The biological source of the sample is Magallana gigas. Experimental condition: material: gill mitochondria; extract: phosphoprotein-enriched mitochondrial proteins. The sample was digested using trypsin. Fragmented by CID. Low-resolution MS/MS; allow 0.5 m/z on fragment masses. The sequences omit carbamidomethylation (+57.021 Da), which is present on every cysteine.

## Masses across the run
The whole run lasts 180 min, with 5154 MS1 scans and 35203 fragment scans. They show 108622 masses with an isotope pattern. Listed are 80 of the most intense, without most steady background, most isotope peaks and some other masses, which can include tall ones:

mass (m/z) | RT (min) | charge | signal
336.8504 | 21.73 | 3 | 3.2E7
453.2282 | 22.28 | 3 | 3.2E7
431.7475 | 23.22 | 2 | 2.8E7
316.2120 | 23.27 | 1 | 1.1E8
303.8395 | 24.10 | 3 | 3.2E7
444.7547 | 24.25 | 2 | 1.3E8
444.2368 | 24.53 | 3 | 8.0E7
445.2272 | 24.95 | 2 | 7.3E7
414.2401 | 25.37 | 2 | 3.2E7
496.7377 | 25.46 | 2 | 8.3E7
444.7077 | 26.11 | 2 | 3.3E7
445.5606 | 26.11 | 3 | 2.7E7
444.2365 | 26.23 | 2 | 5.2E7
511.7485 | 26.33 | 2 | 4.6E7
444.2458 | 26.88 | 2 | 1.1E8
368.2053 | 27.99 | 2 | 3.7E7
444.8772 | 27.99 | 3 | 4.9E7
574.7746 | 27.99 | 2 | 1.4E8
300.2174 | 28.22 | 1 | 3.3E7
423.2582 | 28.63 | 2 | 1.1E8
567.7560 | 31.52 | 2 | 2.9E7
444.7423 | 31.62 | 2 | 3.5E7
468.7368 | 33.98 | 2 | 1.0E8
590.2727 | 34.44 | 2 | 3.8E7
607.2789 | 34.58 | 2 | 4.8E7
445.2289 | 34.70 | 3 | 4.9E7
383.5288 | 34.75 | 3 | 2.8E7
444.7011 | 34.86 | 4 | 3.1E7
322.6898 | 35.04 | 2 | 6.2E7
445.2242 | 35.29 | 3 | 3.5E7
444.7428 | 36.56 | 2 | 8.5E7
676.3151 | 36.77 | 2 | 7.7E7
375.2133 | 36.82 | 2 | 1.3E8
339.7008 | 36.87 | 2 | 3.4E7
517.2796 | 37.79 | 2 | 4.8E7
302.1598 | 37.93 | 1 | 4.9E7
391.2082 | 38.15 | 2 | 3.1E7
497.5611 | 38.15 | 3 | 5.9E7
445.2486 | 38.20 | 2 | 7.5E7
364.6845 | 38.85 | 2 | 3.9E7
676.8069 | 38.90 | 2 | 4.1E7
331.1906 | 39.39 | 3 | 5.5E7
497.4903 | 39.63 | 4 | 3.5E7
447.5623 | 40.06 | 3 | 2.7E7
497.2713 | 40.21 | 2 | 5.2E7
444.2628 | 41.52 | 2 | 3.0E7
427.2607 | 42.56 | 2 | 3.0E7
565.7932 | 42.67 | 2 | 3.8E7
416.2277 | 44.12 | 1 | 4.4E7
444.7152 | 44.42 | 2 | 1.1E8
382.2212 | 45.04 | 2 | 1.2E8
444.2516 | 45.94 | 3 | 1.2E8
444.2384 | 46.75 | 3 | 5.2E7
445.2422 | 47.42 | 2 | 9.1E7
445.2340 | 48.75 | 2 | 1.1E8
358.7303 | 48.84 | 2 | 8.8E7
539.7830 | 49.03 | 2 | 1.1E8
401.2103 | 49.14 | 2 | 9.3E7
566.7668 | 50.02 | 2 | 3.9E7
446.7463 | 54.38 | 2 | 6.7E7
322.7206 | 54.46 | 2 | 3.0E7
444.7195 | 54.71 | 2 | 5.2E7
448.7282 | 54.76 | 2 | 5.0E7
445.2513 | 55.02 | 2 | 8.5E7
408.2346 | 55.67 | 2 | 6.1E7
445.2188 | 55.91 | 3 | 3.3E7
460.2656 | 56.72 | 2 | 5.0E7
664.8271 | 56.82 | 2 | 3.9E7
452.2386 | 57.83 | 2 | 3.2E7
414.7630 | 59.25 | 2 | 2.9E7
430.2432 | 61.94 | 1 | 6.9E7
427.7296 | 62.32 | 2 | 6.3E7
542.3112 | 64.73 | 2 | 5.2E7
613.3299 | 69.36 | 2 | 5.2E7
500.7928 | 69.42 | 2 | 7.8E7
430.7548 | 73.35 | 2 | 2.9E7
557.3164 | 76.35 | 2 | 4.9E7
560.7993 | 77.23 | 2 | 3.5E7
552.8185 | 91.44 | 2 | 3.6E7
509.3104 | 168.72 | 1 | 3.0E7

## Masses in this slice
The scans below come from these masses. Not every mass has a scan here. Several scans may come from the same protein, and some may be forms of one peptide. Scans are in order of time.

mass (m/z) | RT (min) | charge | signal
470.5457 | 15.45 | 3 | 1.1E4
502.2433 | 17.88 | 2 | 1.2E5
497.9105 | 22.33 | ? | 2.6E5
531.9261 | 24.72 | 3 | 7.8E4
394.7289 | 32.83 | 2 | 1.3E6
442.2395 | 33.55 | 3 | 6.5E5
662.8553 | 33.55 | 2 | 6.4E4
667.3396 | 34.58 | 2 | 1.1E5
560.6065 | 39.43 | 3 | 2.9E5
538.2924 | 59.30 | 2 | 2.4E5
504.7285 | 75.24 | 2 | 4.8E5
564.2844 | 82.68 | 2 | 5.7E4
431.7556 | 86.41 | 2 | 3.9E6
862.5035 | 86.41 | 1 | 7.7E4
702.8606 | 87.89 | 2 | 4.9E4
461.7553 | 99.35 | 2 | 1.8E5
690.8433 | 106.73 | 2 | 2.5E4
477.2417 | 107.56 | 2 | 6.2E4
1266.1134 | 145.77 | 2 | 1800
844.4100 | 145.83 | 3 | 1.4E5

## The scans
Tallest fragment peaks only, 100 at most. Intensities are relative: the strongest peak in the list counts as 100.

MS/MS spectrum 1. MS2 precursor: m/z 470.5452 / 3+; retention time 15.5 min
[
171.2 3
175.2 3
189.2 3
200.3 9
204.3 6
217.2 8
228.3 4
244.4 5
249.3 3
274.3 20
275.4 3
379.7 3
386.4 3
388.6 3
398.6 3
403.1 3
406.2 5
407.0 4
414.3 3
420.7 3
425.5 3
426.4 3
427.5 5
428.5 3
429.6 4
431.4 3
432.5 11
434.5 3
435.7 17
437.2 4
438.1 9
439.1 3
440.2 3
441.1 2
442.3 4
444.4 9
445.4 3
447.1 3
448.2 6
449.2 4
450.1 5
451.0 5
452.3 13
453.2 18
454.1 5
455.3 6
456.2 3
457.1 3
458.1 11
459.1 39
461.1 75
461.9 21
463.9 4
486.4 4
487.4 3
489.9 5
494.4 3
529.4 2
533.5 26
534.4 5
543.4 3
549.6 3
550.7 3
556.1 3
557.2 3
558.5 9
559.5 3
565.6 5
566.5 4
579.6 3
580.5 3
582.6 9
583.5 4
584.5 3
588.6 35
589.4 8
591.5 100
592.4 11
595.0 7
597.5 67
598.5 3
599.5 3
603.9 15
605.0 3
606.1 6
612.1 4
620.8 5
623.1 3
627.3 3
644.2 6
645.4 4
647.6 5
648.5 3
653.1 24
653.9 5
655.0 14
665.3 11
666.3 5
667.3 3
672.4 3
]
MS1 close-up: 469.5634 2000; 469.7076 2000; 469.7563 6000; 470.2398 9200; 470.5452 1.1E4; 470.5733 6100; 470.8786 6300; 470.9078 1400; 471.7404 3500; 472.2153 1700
Assignment: no peptide assigned

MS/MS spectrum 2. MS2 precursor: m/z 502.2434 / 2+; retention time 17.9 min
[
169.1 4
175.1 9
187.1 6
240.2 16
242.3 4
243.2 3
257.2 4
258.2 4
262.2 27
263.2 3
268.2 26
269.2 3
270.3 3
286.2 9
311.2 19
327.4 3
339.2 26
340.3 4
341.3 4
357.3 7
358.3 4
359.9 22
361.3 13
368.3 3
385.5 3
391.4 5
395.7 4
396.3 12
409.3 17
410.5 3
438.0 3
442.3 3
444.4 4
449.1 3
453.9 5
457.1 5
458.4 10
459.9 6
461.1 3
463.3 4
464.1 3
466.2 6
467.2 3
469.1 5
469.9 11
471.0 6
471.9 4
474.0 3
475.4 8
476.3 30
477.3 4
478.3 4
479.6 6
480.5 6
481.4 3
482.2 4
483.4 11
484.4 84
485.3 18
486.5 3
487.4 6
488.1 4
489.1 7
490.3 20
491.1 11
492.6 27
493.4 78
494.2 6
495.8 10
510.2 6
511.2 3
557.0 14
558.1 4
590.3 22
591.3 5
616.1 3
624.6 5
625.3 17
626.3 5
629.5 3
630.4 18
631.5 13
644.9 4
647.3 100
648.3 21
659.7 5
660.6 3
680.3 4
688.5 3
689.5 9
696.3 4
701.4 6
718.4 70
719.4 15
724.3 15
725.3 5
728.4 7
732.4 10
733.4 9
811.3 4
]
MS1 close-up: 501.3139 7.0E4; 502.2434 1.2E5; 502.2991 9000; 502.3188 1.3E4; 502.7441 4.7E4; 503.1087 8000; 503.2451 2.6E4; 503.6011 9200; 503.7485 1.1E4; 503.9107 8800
Assignment: EGVAGNDVSR
Certainty: near certain, 99%
Fragment matches:
y1: 175.1
y2: 262.2
y3: 361.3
y4: 476.3
y5: 590.3
y6: 647.3
y7: 718.4
y7++: 359.9
y8++: 409.3
b2: 187.1
b3: 286.2
b4: 357.3
y6-NH3: 630.4
y7-NH3: 701.4
b2-H2O: 169.1
b3-H2O: 268.2
b4-H2O: 339.2
b6-H2O: 510.2
b7-H2O: 625.3
b8-H2O: 724.3
a3: 258.2
parent-H2O++: 493.4
y4 isotope: 477.3
y5 isotope: 591.3
y6 isotope: 648.3
y7 isotope: 719.4

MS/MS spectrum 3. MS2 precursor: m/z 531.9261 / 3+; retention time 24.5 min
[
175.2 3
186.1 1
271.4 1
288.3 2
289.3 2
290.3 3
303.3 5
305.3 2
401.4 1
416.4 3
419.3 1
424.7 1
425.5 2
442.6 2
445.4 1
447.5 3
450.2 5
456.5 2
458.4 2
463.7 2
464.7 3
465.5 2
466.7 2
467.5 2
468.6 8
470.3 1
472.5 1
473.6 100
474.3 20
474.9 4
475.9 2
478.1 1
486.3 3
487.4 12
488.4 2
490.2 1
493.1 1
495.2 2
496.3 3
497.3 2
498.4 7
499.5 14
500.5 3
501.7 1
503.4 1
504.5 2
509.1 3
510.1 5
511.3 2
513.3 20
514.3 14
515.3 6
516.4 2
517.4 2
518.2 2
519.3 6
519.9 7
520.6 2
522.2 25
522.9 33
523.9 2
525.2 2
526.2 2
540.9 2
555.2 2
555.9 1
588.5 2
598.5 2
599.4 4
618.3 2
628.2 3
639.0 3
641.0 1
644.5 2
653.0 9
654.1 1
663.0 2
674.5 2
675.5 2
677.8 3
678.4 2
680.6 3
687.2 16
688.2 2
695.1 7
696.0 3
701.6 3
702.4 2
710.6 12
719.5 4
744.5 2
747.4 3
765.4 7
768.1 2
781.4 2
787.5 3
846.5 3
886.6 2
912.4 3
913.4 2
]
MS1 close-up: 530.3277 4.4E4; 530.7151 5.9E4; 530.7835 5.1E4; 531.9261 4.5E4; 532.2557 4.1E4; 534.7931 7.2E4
Assignment: unassigned

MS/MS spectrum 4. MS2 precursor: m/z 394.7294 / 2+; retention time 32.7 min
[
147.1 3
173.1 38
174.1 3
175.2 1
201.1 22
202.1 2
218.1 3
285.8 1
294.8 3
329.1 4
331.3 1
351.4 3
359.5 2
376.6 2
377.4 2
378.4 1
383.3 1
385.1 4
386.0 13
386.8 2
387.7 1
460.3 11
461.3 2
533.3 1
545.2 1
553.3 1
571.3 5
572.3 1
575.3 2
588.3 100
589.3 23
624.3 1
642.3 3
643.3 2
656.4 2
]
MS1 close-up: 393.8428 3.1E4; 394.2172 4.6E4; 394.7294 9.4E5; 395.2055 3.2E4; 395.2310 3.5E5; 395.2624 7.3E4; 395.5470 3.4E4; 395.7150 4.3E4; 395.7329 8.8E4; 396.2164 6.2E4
Assignment: SLQELAK
Certainty: very likely, 95%
Fragment matches:
y1: 147.1
y2: 218.1
y4: 460.3
y5: 588.3
y5++: 294.8
y6++: 351.4
b2: 201.1
b3: 329.1
b6: 642.3
a2: 173.1
parent-H2O++: 386.0
y4 isotope: 461.3
y5 isotope: 589.3
b6 isotope: 643.3

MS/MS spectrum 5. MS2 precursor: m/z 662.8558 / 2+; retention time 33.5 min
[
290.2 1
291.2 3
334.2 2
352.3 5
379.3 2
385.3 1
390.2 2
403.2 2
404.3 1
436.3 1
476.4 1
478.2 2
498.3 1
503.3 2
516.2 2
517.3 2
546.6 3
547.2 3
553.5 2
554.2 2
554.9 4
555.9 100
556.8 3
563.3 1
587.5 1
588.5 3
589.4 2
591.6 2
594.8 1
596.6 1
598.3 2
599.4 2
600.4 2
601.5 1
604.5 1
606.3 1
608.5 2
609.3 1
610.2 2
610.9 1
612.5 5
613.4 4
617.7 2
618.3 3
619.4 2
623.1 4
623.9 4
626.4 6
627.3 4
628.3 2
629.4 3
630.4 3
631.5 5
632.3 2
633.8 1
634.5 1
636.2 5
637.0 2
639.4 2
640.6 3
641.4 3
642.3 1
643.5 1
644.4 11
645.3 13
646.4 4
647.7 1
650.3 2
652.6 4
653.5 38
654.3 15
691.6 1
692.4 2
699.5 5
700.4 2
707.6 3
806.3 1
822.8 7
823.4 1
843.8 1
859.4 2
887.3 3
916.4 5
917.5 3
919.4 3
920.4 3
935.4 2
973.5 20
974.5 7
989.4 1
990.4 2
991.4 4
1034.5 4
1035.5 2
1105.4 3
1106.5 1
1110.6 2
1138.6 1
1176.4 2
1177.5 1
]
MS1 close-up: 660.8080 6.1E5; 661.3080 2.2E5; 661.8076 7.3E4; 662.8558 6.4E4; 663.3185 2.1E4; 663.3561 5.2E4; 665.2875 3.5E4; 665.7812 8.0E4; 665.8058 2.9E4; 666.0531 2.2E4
Assignment: TLHGGCPVLVGSK
Certainty: near certain, 99%
Fragment matches:
y3: 291.2
y5: 503.3
y7: 699.5
y9: 916.4
y10: 973.5
y11++: 555.9
b3: 352.3
b6: 626.4
b10: 1034.5
b3-H2O: 334.2
a6: 598.3
parent-H2O++: 653.5
y7 isotope: 700.4
y10 isotope: 974.5
b10 isotope: 1035.5

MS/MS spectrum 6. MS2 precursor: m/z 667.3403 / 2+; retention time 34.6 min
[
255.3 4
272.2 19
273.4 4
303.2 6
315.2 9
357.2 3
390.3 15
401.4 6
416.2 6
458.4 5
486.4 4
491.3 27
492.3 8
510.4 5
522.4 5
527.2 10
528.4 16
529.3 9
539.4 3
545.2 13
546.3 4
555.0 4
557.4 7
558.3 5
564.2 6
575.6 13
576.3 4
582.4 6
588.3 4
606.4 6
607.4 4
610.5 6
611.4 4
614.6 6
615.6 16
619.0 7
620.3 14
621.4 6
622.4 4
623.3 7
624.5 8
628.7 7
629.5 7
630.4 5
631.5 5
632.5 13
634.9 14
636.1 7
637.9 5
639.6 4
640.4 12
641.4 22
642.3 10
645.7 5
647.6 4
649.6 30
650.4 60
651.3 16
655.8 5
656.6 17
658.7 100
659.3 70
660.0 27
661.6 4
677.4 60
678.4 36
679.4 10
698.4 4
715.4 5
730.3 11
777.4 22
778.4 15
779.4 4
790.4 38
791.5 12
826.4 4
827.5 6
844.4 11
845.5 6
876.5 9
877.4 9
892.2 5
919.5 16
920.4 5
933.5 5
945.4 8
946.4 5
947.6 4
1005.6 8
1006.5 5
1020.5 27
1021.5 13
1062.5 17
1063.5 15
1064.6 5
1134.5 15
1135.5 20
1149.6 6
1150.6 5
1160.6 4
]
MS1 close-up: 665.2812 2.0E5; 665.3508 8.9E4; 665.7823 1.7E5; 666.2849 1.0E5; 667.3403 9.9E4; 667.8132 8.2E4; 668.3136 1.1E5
Assignment: AKEEVVNYEPR
Certainty: near certain, 99%
Fragment matches:
y2: 272.2
y5: 678.4
y6: 777.4
y7: 876.5
y8: 1005.6
y9: 1134.5
b5: 557.4
b8: 933.5
b9: 1062.5
y2-NH3: 255.3
parent-H2O++: 658.7
parent-NH3++: 659.3
y5 isotope: 679.4
y8 isotope: 1006.5

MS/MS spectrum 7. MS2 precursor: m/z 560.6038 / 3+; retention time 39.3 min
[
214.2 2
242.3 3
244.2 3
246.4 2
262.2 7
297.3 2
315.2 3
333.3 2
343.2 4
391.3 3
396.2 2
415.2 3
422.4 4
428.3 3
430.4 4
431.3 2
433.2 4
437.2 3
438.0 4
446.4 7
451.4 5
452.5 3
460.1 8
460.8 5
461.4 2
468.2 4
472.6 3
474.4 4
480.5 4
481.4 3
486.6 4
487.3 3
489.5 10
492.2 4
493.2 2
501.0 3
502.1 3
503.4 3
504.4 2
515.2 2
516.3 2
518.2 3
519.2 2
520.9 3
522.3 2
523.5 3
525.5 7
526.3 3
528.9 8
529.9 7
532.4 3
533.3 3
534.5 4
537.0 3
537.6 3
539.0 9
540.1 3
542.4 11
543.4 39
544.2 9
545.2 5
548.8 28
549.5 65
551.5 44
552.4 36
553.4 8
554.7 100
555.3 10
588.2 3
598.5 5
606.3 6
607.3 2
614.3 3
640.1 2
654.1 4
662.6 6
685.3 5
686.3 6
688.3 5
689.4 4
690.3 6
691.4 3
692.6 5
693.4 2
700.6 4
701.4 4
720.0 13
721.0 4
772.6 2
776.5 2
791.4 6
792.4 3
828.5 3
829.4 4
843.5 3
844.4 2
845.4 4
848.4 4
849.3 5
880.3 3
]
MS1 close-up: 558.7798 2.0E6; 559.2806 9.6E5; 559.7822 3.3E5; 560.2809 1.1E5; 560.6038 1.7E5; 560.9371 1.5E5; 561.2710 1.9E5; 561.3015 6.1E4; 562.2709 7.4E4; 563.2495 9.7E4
Assignment: QLDQAFKNENTESR
Certainty: near certain, 98%
Fragment matches:
y2: 262.2
y3: 391.3
y4: 492.2
y5: 606.3
y7: 849.3
y8++: 489.5
y12++: 720.0
b9-H2O++: 528.9
parent-H2O+++: 554.7
y5 isotope: 607.3

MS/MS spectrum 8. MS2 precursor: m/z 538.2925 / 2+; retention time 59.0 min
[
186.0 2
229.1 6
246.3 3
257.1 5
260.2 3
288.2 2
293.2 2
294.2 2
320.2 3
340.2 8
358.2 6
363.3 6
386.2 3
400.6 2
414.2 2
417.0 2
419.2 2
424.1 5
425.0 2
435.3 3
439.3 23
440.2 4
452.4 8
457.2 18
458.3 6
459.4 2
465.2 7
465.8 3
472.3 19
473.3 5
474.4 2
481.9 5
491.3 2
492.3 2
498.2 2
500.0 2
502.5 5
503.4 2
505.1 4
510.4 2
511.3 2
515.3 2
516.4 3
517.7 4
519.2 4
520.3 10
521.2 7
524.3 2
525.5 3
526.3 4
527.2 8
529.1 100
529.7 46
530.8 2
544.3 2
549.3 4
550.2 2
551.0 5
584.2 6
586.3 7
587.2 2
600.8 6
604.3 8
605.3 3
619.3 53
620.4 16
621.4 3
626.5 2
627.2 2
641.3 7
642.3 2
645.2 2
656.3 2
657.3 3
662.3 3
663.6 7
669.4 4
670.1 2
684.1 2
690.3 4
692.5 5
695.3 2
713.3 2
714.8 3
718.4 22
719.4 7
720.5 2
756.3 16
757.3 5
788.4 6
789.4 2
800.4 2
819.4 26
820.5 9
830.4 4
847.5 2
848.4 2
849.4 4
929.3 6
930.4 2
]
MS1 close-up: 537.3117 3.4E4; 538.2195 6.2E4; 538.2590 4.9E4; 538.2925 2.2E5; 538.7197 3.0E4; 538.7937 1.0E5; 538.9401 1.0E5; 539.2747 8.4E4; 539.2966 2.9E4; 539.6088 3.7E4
Assignment: AGGATVFPEVK
Certainty: near certain, 99%
Fragment matches:
y2: 246.3
y4: 472.3
y5: 619.3
y6: 718.4
y7: 819.4
b3: 186.0
b4: 257.1
b6: 457.2
b7: 604.3
b9: 830.4
b5-H2O: 340.2
b6-H2O: 439.3
b7-H2O: 586.3
parent-H2O++: 529.1
b6-H2O isotope: 440.2
b6 isotope: 458.3
y4 isotope: 473.3
b7-H2O isotope: 587.2
b7 isotope: 605.3
y5 isotope: 620.4
y6 isotope: 719.4
y7 isotope: 820.5

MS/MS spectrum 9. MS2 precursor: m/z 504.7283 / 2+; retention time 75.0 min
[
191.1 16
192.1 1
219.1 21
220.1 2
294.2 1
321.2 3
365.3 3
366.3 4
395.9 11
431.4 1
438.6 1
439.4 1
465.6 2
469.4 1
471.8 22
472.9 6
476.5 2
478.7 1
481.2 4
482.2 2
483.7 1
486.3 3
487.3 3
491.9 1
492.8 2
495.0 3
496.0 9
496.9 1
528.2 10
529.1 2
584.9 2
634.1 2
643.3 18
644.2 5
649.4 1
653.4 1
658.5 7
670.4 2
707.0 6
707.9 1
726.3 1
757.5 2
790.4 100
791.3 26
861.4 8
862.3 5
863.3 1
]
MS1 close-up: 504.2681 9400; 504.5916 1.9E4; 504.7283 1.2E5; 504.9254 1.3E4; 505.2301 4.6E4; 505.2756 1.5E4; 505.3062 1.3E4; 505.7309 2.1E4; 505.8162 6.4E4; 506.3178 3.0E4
Assignment: FAFDYAM(+15.99)K
Certainty: near certain, 99%
Fragment matches:
y3: 365.3
y4: 528.2
y5: 643.3
y6: 790.4
y6++: 395.9
y7: 861.4
b2: 219.1
b3: 366.3
b4: 481.2
b5: 644.2
b7: 862.3
a2: 191.1
parent-H2O++: 496.0
b4 isotope: 482.2
y4 isotope: 529.1
y6 isotope: 791.3
b7 isotope: 863.3

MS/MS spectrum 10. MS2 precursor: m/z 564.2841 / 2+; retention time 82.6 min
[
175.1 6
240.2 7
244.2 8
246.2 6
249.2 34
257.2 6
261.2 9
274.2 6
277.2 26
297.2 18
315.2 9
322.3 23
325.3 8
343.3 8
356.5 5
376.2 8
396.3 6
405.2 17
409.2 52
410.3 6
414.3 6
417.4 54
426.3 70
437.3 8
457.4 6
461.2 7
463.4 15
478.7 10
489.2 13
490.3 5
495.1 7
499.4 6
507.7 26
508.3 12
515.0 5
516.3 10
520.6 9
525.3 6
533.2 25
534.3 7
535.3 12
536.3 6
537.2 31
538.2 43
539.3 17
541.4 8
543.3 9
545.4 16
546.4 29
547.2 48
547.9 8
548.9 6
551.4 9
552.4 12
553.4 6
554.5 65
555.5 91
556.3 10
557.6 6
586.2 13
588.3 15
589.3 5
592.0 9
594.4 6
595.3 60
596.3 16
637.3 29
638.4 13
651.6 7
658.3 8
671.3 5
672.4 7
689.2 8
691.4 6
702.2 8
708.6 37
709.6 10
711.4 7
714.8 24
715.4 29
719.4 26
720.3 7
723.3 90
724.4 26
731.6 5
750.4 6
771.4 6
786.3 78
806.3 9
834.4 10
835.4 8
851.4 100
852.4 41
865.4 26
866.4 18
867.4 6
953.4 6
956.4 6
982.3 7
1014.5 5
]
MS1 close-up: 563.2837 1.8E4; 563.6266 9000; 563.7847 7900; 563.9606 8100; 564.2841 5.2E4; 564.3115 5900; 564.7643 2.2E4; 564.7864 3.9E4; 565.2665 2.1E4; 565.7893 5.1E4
Assignment: LYQQWSFR
Certainty: near certain, 99%
Fragment matches:
y1: 175.1
y2: 322.3
y3: 409.2
y4: 595.3
y5: 723.3
y6: 851.4
y6++: 426.3
y7: 1014.5
b2: 277.2
b3: 405.2
b4: 533.2
b5: 719.4
b6: 806.3
b7: 953.4
y6-NH3: 834.4
b4-NH3: 516.3
b5-NH3: 702.2
a2: 249.2
a5: 691.4
parent-H2O++: 555.5
y3 isotope: 410.3
b4 isotope: 534.3
y4 isotope: 596.3
b5 isotope: 720.3
y5 isotope: 724.4
y6 isotope: 852.4

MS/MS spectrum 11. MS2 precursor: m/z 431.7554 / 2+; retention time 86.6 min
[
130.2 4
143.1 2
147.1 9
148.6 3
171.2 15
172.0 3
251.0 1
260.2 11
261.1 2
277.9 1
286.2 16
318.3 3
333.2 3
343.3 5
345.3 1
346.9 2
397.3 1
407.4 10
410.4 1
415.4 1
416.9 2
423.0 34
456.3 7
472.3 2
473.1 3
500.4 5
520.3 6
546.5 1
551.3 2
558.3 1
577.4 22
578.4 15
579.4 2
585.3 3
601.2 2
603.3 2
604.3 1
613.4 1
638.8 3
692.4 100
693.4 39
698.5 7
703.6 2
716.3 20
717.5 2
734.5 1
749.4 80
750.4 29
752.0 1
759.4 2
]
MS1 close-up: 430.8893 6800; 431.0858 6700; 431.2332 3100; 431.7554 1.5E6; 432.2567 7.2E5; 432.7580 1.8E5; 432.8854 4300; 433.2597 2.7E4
Assignment: LGDGLFIK
Certainty: near certain, 99%
Fragment matches:
y1: 147.1
y2: 260.2
y3: 407.4
y4: 520.3
y5: 577.4
y6: 692.4
y6++: 346.9
y7: 749.4
b2: 171.2
b3: 286.2
b4: 343.3
b5: 456.3
b6: 603.3
b7: 716.3
y1-NH3: 130.2
b6-H2O: 585.3
b7-H2O: 698.5
parent-H2O++: 423.0
y6 isotope: 693.4
b7 isotope: 717.5
y7 isotope: 750.4

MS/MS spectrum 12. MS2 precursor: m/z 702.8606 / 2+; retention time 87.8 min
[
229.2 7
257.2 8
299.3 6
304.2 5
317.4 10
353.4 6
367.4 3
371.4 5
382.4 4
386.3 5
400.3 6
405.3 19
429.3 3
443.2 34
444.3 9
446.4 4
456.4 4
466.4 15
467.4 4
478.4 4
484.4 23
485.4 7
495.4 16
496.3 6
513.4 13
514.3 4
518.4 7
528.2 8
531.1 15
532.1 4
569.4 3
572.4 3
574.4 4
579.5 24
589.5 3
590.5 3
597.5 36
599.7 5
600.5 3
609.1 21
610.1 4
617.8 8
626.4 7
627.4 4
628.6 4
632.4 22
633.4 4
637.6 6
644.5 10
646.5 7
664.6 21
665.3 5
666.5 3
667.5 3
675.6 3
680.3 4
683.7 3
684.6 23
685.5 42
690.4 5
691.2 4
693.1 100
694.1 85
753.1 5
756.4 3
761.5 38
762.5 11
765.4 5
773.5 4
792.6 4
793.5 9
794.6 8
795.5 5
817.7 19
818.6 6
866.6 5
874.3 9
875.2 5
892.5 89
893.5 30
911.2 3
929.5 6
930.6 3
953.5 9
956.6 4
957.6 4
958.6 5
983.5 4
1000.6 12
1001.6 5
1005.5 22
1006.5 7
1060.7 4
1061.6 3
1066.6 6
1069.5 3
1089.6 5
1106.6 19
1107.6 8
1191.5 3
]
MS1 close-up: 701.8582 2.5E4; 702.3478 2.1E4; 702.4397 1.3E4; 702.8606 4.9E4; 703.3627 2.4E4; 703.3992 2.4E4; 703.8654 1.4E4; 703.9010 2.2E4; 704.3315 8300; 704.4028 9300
Assignment: LGQTLMENITER
Certainty: near certain, 99%
Fragment matches:
y2: 304.2
y3: 405.3
y4: 518.4
y5: 632.4
y6: 761.5
y7: 892.5
y8: 1005.5
y9: 1106.6
b3: 299.3
b4: 400.3
b5: 513.4
b6: 644.5
b7: 773.5
b9: 1000.6
y9-NH3: 1089.6
y10-H2O++: 609.1
b4-H2O: 382.4
b5-H2O: 495.4
b6-H2O: 626.4
b7-NH3: 756.4
b9-NH3: 983.5
b5 isotope: 514.3
y5 isotope: 633.4
y6 isotope: 762.5
y7 isotope: 893.5
b9 isotope: 1001.6
y8 isotope: 1006.5
y9 isotope: 1107.6

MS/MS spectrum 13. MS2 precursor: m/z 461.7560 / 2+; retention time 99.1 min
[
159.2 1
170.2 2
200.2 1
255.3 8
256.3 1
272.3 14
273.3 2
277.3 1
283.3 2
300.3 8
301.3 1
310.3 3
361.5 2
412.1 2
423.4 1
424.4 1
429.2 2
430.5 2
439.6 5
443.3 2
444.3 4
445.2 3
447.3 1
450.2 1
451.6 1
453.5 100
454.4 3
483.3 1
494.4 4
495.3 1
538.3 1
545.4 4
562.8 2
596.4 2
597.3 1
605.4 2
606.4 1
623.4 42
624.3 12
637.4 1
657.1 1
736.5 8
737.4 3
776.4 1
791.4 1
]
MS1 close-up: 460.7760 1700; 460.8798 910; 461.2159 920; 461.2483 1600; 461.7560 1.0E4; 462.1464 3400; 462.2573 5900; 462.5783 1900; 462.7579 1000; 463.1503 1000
Assignment: WLEALYK
Certainty: near certain, 99%
Fragment matches:
y2: 310.3
y4: 494.4
y5: 623.4
y6: 736.5
b2: 300.3
b3: 429.2
y5-H2O: 605.4
a2: 272.3
y4 isotope: 495.3
y5 isotope: 624.3
y6 isotope: 737.4

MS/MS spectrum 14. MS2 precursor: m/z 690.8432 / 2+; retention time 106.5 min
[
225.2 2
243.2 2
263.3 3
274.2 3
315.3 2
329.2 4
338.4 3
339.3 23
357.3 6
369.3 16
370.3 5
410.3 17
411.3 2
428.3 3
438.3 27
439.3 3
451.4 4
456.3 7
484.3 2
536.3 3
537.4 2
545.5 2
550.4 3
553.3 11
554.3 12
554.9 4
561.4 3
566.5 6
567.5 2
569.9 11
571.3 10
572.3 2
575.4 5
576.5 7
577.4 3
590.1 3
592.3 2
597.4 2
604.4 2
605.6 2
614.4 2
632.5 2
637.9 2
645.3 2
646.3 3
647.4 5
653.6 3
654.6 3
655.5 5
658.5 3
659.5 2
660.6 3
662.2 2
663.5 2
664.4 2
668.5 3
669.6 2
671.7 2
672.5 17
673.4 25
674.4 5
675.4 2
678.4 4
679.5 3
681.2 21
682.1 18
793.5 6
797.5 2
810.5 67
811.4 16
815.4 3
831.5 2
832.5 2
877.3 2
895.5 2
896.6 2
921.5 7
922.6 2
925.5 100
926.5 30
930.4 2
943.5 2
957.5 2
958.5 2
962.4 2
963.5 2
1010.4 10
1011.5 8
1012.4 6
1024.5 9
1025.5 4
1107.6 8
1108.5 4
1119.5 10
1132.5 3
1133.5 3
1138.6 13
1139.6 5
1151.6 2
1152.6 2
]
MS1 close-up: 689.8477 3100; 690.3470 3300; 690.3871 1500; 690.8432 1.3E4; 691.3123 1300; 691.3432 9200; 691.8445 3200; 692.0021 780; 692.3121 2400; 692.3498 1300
Assignment: EINVDPFQSGFK
Certainty: near certain, 99%
Fragment matches:
y5: 566.5
y7: 810.5
y8: 925.5
y9: 1024.5
y10: 1138.6
y10++: 569.9
b2: 243.2
b4: 456.3
b5: 571.3
b7: 815.4
b8: 943.5
y7-NH3: 793.5
b2-H2O: 225.2
b3-H2O: 339.3
b5-H2O: 553.3
b5-NH3: 554.3
b7-H2O: 797.5
a3: 329.2
a4: 428.3
y4 or b4-H2O: 438.3
y5 isotope: 567.5
b5 isotope: 572.3
y7 isotope: 811.4
y9 isotope: 1025.5
y10 isotope: 1139.6

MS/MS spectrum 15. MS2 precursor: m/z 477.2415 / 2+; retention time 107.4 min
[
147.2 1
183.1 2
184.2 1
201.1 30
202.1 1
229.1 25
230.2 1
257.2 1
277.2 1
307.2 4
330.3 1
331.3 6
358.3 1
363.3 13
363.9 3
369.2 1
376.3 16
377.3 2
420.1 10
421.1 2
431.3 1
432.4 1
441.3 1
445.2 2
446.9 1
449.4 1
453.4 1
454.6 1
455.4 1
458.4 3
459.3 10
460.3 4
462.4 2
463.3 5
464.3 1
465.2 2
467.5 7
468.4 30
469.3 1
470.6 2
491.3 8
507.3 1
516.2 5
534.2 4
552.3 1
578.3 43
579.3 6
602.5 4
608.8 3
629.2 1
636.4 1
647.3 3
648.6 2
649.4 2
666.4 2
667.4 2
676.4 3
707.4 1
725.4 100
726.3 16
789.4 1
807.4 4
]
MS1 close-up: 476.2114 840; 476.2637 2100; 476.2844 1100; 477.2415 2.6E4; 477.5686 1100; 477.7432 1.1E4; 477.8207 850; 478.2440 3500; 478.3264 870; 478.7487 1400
Assignment: DLFSALCK
Certainty: near certain, 99%
Fragment matches:
y2: 307.2
y3: 420.1
y4: 491.3
y5: 578.3
y6: 725.4
y6++: 363.3
b2: 229.1
b3: 376.3
b4: 463.3
b5: 534.2
b6: 647.3
b7: 807.4
b5-H2O: 516.2
a2: 201.1
parent-H2O++: 468.4
b3 isotope: 377.3
y3 isotope: 421.1
b4 isotope: 464.3
y5 isotope: 579.3
y6 isotope: 726.3

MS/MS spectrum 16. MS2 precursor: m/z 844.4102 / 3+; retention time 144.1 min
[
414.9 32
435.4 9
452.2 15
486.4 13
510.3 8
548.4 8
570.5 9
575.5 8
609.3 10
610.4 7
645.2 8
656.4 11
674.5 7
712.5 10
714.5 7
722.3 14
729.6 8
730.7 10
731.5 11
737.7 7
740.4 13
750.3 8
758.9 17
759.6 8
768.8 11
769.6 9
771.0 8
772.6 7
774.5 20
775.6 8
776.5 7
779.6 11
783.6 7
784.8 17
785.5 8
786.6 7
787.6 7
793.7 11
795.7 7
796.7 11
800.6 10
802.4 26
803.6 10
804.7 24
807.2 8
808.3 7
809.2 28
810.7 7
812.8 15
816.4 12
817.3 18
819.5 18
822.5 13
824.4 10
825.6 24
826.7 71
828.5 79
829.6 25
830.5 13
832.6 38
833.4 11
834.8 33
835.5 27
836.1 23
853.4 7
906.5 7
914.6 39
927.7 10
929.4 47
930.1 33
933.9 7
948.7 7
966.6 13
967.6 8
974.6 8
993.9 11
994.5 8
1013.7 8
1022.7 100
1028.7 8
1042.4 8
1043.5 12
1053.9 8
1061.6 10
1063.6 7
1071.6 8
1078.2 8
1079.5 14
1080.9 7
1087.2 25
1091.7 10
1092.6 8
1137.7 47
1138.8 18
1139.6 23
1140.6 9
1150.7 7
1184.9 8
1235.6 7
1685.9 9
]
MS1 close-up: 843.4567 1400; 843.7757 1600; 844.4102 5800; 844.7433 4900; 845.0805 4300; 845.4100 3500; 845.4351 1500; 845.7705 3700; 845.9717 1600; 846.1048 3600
Assignment: EQTEGEYSALEHETVPGVVESLK
Certainty: near certain, 99%
Fragment matches:
y5: 575.5
y6: 674.5
y7: 731.5
y8: 828.5
y8++: 414.9
y9: 927.7
y13++: 712.5
y14++: 768.8
y15++: 804.7
y18++: 993.9
y19++: 1022.7
y20++: 1087.2
y21++: 1137.7
y21+++: 758.9
y7-NH3: 714.5
y11-H2O++: 570.5
y19-H2O++: 1013.7
b8-H2O: 906.5
y6-H2O or b6-H2O: 656.4
y17++ or b17++: 929.4
y8 isotope: 829.6

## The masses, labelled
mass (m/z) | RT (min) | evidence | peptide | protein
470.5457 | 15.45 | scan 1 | unlabelled | -
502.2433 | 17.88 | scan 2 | EGVAGNDVSR | AMP deaminase (A0A8W8L5V8)
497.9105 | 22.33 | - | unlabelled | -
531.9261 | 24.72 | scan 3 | unlabelled | -
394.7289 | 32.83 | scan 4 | SLQELAK | procollagen-proline 4-dioxygenase (A0A8W8N050)
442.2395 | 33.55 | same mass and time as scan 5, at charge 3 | TLHGGCPVLVGSK | procollagen-proline 4-dioxygenase (A0A8W8N050)
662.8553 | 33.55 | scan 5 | TLHGGCPVLVGSK | procollagen-proline 4-dioxygenase (A0A8W8N050)
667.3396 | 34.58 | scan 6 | AKEEVVNYEPR | procollagen-proline 4-dioxygenase (A0A8W8N050)
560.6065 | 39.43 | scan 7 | QLDQAFKNENTESR | Syntaxin-8 (A0A8W8I630)
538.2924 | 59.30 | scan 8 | AGGATVFPEVK | procollagen-proline 4-dioxygenase (A0A8W8N050)
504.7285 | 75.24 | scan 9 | FAFDYAM(+15.99)K | Isocitrate dehydrogenase [NAD] subunit, mitochondrial (K1QVI0)
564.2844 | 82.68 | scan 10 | LYQQWSFR | Uncharacterized protein C7orf62 (K1R0P0)
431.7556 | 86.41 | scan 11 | LGDGLFIK | Isocitrate dehydrogenase [NAD] subunit, mitochondrial (K1QVI0)
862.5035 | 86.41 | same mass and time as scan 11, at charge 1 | LGDGLFIK | Isocitrate dehydrogenase [NAD] subunit, mitochondrial (K1QVI0)
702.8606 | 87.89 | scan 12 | LGQTLMENITER | Syntaxin-8 (A0A8W8I630)
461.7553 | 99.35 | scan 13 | WLEALYK | procollagen-proline 4-dioxygenase (A0A8W8N050)
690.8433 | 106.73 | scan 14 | EINVDPFQSGFK | RHD domain-containing protein (A0A8W8IF18)
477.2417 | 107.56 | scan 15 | DLFSALCK | procollagen-proline 4-dioxygenase (A0A8W8N050)
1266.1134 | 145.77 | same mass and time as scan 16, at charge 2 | EQTEGEYSALEHETVPGVVESLK | Isocitrate dehydrogenase [NAD] subunit, mitochondrial (K1QVI0)
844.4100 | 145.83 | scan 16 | EQTEGEYSALEHETVPGVVESLK | Isocitrate dehydrogenase [NAD] subunit, mitochondrial (K1QVI0)

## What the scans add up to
- Scans 4, 5, 6, 8, 13 and 15: 6 peptides of procollagen-proline 4-dioxygenase (A0A8W8N050, Magallana gigas). These scans cover residues 17-24, 195-201, 290-296, 311-321, 465-475 and 501-513 of its 544 residues.
- Scans 7 and 12: 2 peptides of Syntaxin-8 (A0A8W8I630, Magallana gigas). These scans cover residues 16-27 and 92-105 of its 239 residues.
- Scans 9, 11 and 16: 3 peptides of Isocitrate dehydrogenase [NAD] subunit, mitochondrial (CGI_10026892, K1QVI0, Magallana gigas). These scans cover residues 382-404, 417-424 and 441-448 of its 599 residues.